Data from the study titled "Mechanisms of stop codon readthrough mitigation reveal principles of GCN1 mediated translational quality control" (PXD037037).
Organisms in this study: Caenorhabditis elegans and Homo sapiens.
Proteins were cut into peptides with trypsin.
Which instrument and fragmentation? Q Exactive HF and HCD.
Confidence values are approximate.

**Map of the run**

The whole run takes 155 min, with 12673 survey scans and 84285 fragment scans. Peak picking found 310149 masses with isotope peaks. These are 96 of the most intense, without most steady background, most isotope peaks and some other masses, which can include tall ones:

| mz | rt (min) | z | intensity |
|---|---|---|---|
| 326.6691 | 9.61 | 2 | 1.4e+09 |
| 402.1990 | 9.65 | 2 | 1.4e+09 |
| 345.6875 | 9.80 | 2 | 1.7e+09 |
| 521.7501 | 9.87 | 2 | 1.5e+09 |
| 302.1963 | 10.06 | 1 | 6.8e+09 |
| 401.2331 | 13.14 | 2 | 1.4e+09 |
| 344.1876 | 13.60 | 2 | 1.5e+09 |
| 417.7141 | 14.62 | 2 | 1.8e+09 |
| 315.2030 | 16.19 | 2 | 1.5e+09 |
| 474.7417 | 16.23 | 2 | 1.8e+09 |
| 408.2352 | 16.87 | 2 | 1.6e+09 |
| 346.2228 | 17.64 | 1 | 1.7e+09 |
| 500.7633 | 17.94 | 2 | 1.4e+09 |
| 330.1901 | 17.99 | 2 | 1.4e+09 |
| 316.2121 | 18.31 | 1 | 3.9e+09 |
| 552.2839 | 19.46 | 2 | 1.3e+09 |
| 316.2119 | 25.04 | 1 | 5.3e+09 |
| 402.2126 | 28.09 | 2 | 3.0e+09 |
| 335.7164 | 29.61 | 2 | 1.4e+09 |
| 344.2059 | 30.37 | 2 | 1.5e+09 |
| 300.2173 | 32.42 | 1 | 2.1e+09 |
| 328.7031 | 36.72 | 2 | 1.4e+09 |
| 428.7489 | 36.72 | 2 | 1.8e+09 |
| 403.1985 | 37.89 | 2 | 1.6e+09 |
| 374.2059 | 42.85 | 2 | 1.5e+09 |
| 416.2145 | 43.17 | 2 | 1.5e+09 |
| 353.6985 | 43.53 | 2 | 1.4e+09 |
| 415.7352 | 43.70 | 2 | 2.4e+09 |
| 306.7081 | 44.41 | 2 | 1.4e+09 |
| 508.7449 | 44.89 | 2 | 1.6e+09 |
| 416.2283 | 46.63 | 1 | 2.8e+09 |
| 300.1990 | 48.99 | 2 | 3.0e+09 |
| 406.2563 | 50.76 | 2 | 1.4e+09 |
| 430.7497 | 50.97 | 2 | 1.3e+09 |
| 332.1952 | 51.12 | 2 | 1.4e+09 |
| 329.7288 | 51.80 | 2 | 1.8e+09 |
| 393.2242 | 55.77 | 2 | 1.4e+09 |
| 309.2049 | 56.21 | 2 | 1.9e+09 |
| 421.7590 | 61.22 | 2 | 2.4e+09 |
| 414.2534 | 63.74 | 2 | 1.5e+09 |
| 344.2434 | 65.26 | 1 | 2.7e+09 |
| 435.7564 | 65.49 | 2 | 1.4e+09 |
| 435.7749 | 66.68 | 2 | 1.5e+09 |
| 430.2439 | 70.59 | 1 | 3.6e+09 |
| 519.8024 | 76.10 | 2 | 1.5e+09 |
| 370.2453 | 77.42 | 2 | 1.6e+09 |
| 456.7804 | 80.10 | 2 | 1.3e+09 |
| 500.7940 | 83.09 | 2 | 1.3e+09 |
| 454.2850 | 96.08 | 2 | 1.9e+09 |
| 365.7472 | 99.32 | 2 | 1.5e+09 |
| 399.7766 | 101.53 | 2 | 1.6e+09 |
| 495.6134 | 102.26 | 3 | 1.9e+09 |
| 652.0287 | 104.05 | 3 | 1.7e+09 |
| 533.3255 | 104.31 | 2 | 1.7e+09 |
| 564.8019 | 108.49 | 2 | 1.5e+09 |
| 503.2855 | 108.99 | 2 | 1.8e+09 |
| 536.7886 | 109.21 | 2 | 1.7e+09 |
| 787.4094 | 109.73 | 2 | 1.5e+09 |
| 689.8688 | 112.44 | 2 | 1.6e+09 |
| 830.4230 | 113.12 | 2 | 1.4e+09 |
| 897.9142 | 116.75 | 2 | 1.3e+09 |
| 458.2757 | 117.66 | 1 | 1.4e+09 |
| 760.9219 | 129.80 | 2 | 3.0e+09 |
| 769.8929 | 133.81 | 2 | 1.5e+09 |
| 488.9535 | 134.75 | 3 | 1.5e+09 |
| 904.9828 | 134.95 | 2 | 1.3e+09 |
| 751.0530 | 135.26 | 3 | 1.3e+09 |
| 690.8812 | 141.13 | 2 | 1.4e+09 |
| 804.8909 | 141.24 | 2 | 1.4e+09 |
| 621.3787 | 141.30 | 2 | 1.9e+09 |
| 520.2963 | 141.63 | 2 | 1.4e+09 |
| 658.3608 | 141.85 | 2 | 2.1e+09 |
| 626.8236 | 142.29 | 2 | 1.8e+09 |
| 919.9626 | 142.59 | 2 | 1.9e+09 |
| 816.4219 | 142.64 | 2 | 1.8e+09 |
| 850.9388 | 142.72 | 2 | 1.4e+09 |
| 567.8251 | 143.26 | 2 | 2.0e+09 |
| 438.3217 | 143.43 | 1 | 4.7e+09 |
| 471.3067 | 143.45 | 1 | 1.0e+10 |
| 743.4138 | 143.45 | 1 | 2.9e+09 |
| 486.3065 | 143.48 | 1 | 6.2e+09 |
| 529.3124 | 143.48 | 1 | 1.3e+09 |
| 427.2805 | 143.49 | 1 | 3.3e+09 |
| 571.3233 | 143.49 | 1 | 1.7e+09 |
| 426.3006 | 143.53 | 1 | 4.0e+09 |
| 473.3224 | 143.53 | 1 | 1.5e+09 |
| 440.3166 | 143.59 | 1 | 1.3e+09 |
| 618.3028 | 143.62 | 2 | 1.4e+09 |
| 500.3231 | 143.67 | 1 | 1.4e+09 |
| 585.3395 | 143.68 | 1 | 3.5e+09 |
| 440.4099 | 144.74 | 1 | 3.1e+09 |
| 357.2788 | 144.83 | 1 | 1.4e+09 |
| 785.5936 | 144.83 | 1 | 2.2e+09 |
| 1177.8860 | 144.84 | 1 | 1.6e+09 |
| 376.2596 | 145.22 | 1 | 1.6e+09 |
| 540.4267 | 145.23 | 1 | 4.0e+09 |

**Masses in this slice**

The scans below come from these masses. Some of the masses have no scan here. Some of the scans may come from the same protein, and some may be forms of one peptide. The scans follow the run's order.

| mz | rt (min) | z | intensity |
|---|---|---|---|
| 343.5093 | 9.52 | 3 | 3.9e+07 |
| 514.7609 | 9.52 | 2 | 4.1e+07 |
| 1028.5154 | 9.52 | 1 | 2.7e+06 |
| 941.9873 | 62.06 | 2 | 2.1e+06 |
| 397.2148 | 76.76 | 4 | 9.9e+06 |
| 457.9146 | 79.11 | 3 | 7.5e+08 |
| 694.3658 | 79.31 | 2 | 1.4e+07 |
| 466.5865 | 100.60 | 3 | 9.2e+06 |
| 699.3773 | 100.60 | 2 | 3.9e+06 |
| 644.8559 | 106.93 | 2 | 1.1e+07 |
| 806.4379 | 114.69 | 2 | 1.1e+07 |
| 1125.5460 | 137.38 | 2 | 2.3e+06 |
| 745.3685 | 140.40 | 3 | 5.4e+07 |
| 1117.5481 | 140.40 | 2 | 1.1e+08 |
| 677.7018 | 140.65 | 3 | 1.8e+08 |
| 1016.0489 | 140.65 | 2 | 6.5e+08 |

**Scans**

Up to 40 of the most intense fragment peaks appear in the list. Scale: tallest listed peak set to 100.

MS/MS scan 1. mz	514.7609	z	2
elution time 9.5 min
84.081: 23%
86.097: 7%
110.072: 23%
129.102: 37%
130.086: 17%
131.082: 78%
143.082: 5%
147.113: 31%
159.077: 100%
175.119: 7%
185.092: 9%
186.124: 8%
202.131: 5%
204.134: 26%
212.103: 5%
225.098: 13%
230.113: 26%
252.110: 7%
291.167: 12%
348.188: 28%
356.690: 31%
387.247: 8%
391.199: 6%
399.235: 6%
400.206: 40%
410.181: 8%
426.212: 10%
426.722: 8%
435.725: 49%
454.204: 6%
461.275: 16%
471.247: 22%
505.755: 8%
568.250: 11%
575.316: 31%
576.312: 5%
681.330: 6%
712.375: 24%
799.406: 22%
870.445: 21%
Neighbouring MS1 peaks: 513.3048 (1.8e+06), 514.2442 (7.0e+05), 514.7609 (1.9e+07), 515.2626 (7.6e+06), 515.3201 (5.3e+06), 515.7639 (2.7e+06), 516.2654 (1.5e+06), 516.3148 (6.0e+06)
Best hit: SAASHNIGSGK
Confidence: firm, 99%
Fragment ions: imm K-NH3 = 84.081; imm L/I = 86.097; imm H = 110.072; y(1)-H2O = 129.102; y(1)-NH3 = 130.086; a(2) = 131.082; internal AA = 143.082; y(1) = 147.113; b(2) = 159.077; y(2)-H2O = 186.124; y(2) = 204.134; b(3)-H2O = 212.103; internal SH = 225.098; b(3) = 230.113; internal HN = 252.110; y(3) = 291.167; y(4) = 348.188; y(7)++ = 356.690; y(8)-H2O++ = 391.199; y(8)++ = 400.206; internal ASHN = 410.181; a(5) = 426.212; y(9)-H2O++ = 426.722; y(9)++ = 435.725; b(5) = 454.204; y(5) = 461.275; y(10)++ = 471.247; precursor-H2O++ = 505.755; b(6) = 568.250; y(6) = 575.316; b(7) = 681.330; y(7) = 712.375; y(8) = 799.406; y(9) = 870.445

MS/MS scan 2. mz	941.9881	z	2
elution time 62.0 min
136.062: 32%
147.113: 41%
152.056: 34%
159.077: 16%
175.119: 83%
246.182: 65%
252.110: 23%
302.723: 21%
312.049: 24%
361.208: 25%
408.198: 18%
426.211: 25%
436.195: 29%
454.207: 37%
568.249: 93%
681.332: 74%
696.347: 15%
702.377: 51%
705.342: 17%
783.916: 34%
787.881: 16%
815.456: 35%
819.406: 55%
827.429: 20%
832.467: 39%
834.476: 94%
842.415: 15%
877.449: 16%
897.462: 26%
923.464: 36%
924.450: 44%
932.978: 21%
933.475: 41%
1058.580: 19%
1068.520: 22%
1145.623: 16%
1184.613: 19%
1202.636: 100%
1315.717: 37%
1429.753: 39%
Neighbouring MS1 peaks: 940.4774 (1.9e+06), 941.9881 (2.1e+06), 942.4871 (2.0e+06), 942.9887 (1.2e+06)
Compared with scan 1, the neutral mass is about 854.45 Da heavier. Recurring here: scan 1's b(2), b(5), b(6), b(7) and y(1). Moved by the same mass: scan 1's y(2) to 1058.580 (y(10) here), y(3) to 1145.623 (y(11) here), y(4) to 1202.636 (y(12) here), y(5) to 1315.717 (y(13) here), y(6) to 1429.753 (y(14) here).
Best hit: SAASHNIGSGK[+58.0055]LGGNLDVK
Confidence: fair, 75%
Fragment ions: y(1) = 147.113; b(2) = 159.077; y(2) = 246.182; internal HN = 252.110; y(3) = 361.208; a(5) = 426.211; b(5)-H2O = 436.195; b(5) = 454.207; b(6) = 568.249; b(7) = 681.332; b(15)-H2O++ = 696.347; y(7) = 702.377; b(15)++ = 705.342; y(15)++ = 783.916; y(8) = 815.456; b(17)++ = 819.406; y(16)++ = 827.429; precursor-H2O++ = 932.978; precursor-NH3++ = 933.475; y(10) = 1058.580; b(11) = 1068.520; y(11) = 1145.623; y(12)-H2O = 1184.613; y(12) = 1202.636; y(13) = 1315.717; y(14) = 1429.753

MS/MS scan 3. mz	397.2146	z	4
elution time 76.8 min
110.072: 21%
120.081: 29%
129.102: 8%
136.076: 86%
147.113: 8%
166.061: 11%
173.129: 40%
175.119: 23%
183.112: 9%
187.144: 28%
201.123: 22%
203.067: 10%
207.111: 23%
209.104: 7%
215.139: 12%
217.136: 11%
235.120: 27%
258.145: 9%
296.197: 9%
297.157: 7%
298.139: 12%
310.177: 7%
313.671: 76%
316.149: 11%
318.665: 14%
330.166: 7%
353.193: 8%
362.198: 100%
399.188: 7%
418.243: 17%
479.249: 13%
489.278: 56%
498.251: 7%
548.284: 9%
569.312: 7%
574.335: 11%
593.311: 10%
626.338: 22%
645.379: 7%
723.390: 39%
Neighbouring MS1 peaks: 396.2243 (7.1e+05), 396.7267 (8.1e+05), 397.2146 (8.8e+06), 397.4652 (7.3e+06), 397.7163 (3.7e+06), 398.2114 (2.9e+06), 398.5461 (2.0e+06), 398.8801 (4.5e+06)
Best hit: VTLDSLYAPHAGK[+58.0055]R
Confidence: fair, 75%
Fragment ions: imm H = 110.072; imm Y = 136.076; a(2) = 173.129; y(1) = 175.119; b(2)-H2O = 183.112; internal TL-CO = 187.144; b(2) = 201.123; internal DS = 203.067; internal HA = 209.104; internal TL = 215.139; internal PH = 235.120; b(3)-H2O = 296.197; internal LDS-H2O = 298.139; y(5)++ = 313.671; internal LDS = 316.149; internal TLD = 330.166; y(6)++ = 362.198; y(3) = 418.243; y(8)++ = 479.249; y(4) = 489.278; b(5)-H2O = 498.251; y(5) = 626.338; y(6) = 723.390

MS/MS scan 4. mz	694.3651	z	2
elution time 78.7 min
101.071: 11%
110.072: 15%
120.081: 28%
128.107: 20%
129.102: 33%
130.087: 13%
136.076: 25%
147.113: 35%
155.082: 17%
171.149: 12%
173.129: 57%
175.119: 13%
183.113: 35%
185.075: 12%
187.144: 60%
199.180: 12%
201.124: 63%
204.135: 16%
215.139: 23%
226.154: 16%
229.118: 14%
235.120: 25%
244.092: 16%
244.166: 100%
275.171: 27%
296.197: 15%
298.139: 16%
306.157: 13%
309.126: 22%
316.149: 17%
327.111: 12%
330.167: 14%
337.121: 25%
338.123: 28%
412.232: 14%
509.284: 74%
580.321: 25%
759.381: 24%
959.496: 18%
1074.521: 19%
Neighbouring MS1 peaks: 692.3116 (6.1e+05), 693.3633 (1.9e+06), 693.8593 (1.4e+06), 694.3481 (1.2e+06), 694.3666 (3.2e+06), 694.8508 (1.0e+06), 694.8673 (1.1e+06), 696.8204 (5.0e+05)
Best hit: no confident match

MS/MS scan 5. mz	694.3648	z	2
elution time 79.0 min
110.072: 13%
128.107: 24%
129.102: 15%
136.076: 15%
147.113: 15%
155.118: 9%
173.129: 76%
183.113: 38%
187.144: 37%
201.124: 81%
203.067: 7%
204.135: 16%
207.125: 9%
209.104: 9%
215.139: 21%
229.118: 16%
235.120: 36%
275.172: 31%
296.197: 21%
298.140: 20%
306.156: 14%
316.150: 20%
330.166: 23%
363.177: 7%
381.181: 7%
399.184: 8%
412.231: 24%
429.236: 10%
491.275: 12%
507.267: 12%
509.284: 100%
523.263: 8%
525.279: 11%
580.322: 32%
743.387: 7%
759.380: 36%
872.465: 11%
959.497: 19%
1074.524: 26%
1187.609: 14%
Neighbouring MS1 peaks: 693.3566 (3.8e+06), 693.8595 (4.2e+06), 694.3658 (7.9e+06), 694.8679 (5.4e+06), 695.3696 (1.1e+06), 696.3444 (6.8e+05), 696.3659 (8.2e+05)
Best hit: unknown

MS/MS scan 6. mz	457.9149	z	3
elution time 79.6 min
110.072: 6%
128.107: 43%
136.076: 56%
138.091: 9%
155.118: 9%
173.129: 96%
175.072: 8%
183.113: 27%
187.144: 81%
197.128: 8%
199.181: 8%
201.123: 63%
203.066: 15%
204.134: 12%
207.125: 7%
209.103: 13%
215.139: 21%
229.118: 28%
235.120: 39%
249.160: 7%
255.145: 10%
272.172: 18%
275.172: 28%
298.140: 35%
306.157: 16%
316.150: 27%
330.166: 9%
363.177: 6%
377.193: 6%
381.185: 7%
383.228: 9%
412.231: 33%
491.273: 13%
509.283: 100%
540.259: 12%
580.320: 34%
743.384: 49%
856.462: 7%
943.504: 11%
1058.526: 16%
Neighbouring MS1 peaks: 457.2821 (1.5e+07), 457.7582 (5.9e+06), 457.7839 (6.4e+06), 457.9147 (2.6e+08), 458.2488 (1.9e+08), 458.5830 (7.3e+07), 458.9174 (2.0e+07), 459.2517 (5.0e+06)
Best hit: VTLDSLYAPHAGK
Confidence: firm, 99%
Fragment ions: imm H = 110.072; imm Y = 136.076; y(3)++ = 138.091; a(2) = 173.129; internal DS-CO = 175.072; b(2)-H2O = 183.113; internal TL-CO = 187.144; internal TL-H2O = 197.128; b(2) = 201.123; internal DS = 203.066; y(2) = 204.134; internal PH-CO = 207.125; internal HA = 209.103; internal TL = 215.139; internal LD = 229.118; internal PH = 235.120; y(5)++ = 255.145; y(3) = 275.172; internal LDS-H2O = 298.140; internal APH = 306.157; internal LDS = 316.150; internal TLD = 330.166; internal PHAG = 363.177; internal APHA = 377.193; y(4) = 412.231; y(5) = 509.283; y(6) = 580.320; y(7) = 743.384; y(8) = 856.462; y(9) = 943.504; y(10) = 1058.526

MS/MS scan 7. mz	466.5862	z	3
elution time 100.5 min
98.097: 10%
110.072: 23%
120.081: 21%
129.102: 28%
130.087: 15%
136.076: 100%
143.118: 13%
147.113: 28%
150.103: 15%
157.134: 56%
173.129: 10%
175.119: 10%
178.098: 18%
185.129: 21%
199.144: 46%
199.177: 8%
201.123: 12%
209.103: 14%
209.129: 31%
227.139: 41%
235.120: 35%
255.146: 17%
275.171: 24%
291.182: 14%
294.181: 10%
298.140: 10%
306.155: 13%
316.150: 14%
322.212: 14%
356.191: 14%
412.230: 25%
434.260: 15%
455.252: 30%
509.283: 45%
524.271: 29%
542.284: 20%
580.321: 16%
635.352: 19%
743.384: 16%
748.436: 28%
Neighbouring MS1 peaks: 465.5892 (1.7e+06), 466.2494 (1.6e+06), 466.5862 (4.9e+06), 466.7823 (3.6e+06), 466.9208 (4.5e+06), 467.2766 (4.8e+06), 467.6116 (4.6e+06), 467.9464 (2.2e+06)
Compared with scan 6, the neutral mass is about 26.01 Da heavier. Recurring here: that scan's y(3), y(4), y(5), y(5)++, y(6) and y(7). Moved by the same mass: scan 6's b(2) to 227.139.
Best hit: [+26.0157]-VTLDSLYAPHAGK
Confidence: good, 90%
Fragment ions: a(1) = 98.097; imm H = 110.072; y(1)-H2O = 129.102; y(1)-NH3 = 130.087; imm Y = 136.076; y(1) = 147.113; internal SL-CO = 173.129; a(2) = 199.144; internal SL = 201.123; internal HA = 209.103; b(2)-H2O = 209.129; b(2) = 227.139; internal PH = 235.120; y(5)++ = 255.146; y(3) = 275.171; internal LDS-H2O = 298.140; internal APH = 306.155; internal LDS = 316.150; b(3)-H2O = 322.212; y(4) = 412.230; b(4) = 455.252; y(5) = 509.283; b(5)-H2O = 524.271; b(5) = 542.284; y(6) = 580.321; y(7) = 743.384

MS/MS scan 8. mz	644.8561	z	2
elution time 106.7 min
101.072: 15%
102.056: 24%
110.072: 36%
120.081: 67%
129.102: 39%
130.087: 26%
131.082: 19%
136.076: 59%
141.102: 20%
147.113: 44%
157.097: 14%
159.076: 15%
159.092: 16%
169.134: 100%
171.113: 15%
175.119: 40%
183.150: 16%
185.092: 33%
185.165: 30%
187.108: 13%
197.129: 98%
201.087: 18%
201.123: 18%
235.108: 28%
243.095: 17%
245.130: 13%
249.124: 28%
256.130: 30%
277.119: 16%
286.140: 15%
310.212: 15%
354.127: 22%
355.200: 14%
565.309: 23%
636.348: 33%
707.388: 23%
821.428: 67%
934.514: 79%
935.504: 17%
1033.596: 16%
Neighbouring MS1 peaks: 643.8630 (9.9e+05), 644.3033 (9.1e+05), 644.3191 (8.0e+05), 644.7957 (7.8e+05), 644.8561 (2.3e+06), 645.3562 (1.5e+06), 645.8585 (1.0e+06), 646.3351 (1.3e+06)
Best hit: SAPVINAAGVFSR
Confidence: firm, 99%
Fragment ions: imm F = 120.081; a(2) = 131.082; b(2) = 159.076; y(1) = 175.119; b(3) = 256.130; internal PVI = 310.212; b(4) = 355.200; y(5) = 565.309; y(6) = 636.348; y(7) = 707.388; y(8) = 821.428; y(9) = 934.514

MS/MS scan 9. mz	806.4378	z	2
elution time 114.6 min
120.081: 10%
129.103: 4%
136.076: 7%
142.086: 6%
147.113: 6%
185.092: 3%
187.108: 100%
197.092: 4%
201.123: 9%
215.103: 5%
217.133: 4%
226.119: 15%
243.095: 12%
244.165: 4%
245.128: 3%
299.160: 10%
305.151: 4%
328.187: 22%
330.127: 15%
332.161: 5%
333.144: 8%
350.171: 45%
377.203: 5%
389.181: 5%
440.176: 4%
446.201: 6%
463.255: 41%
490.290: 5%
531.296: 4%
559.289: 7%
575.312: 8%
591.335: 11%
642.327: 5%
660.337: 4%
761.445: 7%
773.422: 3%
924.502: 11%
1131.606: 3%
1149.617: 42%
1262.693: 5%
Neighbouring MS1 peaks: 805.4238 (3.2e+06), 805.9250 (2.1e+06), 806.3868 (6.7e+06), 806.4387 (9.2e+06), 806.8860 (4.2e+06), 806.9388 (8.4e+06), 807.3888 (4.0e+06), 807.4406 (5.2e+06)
Best hit: YK[+58.0055]IPQYGITLTEK
Confidence: fair, 75%
Fragment ions: y(1)-H2O = 129.103; imm Y = 136.076; y(1) = 147.113; internal PQ = 226.119; b(2)-H2O = 332.161; b(2)-NH3 = 333.144; b(2) = 350.171; y(3) = 377.203; internal PQY = 389.181; internal PQYG = 446.201; b(3) = 463.255; y(4) = 490.290; internal PQYGI = 559.289; y(10)++ = 575.312; y(5) = 591.335; internal PQYGIT = 660.337; y(7) = 761.445; y(8) = 924.502; y(10)-H2O = 1131.606; y(10) = 1149.617; y(11) = 1262.693

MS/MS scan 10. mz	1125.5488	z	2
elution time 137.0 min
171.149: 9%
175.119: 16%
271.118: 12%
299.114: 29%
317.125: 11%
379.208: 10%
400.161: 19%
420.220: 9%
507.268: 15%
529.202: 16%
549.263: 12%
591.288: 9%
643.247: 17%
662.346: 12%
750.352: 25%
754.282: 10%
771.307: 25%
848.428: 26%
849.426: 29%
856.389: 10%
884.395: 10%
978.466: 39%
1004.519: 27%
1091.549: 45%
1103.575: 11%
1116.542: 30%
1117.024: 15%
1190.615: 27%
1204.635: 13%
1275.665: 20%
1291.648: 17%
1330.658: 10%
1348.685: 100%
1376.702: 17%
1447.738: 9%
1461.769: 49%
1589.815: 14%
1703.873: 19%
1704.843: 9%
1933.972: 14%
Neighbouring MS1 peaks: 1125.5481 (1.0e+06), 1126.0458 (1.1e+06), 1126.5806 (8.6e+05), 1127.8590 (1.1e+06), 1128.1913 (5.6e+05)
Best hit: W[+15.9949]NTENQLGTVIEVNEQFGR
Confidence: fair, 75%
Fragment ions: y(1) = 175.119; b(2)-H2O = 299.114; b(2) = 317.125; y(3) = 379.208; b(3)-H2O = 400.161; y(4) = 507.268; b(4)-H2O = 529.202; b(5)-H2O = 643.247; y(6) = 750.352; b(6)-H2O = 771.307; y(7) = 849.426; b(7)-H2O = 884.395; y(8) = 978.466; y(9) = 1091.549; precursor-H2O++ = 1116.542; precursor-NH3++ = 1117.024; y(10) = 1190.615; y(12) = 1348.685; y(13) = 1461.769; y(14) = 1589.815; y(15) = 1703.873; y(17) = 1933.972

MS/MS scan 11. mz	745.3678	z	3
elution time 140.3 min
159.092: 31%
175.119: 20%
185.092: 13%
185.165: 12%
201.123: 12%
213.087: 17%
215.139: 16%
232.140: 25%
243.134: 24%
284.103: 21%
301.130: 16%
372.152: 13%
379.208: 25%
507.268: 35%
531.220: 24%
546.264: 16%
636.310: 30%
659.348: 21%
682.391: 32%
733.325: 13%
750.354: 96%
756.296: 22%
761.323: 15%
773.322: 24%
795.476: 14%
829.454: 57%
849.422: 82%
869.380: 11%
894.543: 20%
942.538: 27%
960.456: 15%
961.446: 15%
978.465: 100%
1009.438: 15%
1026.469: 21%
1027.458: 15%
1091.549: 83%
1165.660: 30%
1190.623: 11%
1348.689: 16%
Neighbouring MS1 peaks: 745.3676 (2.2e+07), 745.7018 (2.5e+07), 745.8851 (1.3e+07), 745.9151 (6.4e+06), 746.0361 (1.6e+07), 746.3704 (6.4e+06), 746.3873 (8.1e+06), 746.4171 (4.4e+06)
Best hit: WNTENQLGTVIEVNEQFGR
Confidence: firm, 99%
Fragment ions: imm W = 159.092; y(1) = 175.119; internal TV = 201.123; internal IE-CO = 215.139; y(2) = 232.140; internal IE = 243.134; b(2)-NH3 = 284.103; b(2) = 301.130; internal ENQ = 372.152; y(3) = 379.208; y(4) = 507.268; b(4) = 531.220; y(5) = 636.310; y(6)-NH3 = 733.325; y(6) = 750.354; b(6)-NH3 = 756.296; b(6) = 773.322; y(7) = 849.422; b(7)-NH3 = 869.380; y(8)-H2O = 960.456; y(8)-NH3 = 961.446; y(8) = 978.465; b(9)-H2O = 1026.469; b(9)-NH3 = 1027.458; y(9) = 1091.549; y(10) = 1190.623; y(12) = 1348.689
Probable co-eluting peptide: ETGNFLGLLAENGR (2+, m/z 745.89): y(5) = 546.264; y(6) = 659.348; y(8) = 829.454; y(9) = 942.538

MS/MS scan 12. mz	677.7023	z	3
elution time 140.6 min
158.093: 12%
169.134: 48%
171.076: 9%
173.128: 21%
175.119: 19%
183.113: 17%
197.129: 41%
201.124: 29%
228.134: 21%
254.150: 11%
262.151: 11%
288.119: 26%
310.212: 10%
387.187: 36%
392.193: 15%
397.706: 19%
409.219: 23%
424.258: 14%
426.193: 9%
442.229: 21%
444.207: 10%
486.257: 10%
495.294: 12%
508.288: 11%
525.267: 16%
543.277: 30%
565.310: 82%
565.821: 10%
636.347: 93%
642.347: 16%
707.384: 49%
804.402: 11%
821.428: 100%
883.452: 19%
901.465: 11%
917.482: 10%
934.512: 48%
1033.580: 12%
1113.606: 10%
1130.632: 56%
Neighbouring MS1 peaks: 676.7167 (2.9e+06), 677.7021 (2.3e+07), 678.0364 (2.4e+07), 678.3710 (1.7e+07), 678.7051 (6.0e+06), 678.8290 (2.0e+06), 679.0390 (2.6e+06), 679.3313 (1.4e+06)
Against scan 8, the neutral mass is about 742.39 Da heavier. Shared peaks include that scan's y(1), y(5), y(6), y(7), y(8) and y(9). Moved by the same mass: scan 8's b(2) to 901.465 (b(10) here).
Best hit: VTADVGVTSAPVINAAGVFSR
Confidence: firm, 99%
Fragment ions: y(1)-NH3 = 158.093; internal PV-CO = 169.134; a(2) = 173.128; y(1) = 175.119; b(2)-H2O = 183.113; internal PV = 197.129; b(2) = 201.124; internal IN = 228.134; b(3)-H2O = 254.150; y(2) = 262.151; internal TAD = 288.119; internal PVI = 310.212; b(4) = 387.187; y(3)-NH3 = 392.193; y(3) = 409.219; internal PVIN = 424.258; b(5) = 486.257; internal PVINA = 495.294; y(4) = 508.288; b(6)-H2O = 525.267; b(6) = 543.277; y(5) = 565.310; y(11)++ = 565.821; y(6) = 636.347; b(7) = 642.347; y(7) = 707.384; y(8)-NH3 = 804.402; y(8) = 821.428; b(10)-H2O = 883.452; b(10) = 901.465; y(9)-NH3 = 917.482; y(9) = 934.512; y(10) = 1033.580; y(11)-NH3 = 1113.606; y(11) = 1130.632

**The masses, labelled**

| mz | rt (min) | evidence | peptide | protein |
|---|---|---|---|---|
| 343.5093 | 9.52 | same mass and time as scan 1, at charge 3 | SAASHNIGSGK | vdac-1 |
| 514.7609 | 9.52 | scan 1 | SAASHNIGSGK | vdac-1 |
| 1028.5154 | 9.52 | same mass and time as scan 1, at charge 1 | SAASHNIGSGK | vdac-1 |
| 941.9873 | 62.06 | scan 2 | SAASHNIGSGK[+58.0055]LGGNLDVK (uncertain) | vdac-1, if the peptide is right |
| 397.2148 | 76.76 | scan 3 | VTLDSLYAPHAGK[+58.0055]R (uncertain) | vdac-1, if the peptide is right |
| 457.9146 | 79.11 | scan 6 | VTLDSLYAPHAGK | vdac-1 |
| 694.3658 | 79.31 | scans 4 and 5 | unlabelled | - |
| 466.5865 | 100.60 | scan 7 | [+26.0157]-VTLDSLYAPHAGK | vdac-1 |
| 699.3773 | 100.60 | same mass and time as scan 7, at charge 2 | [+26.0157]-VTLDSLYAPHAGK | vdac-1 |
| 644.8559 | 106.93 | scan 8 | SAPVINAAGVFSR | vdac-1 |
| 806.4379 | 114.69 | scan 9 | YK[+58.0055]IPQYGITLTEK (uncertain) | vdac-1, if the peptide is right |
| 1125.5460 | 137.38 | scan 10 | W[+15.9949]NTENQLGTVIEVNEQFGR (uncertain) | vdac-1, if the peptide is right |
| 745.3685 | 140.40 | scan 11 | WNTENQLGTVIEVNEQFGR | vdac-1 |
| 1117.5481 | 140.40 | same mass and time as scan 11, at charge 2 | WNTENQLGTVIEVNEQFGR | vdac-1 |
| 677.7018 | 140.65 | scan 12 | VTADVGVTSAPVINAAGVFSR | vdac-1 |
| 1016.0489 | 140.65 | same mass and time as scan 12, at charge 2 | VTADVGVTSAPVINAAGVFSR | vdac-1 |

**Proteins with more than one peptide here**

- Scans 1, 6, 7, 8, 11 and 12: 5 peptides of Probable voltage-dependent anion-selective channel (vdac-1, Q21752). These scans cover residues 44-54, 76-94, 98-110 and 126-146 of its 283 residues. Scans 2, 3, 9 and 10 may belong here too.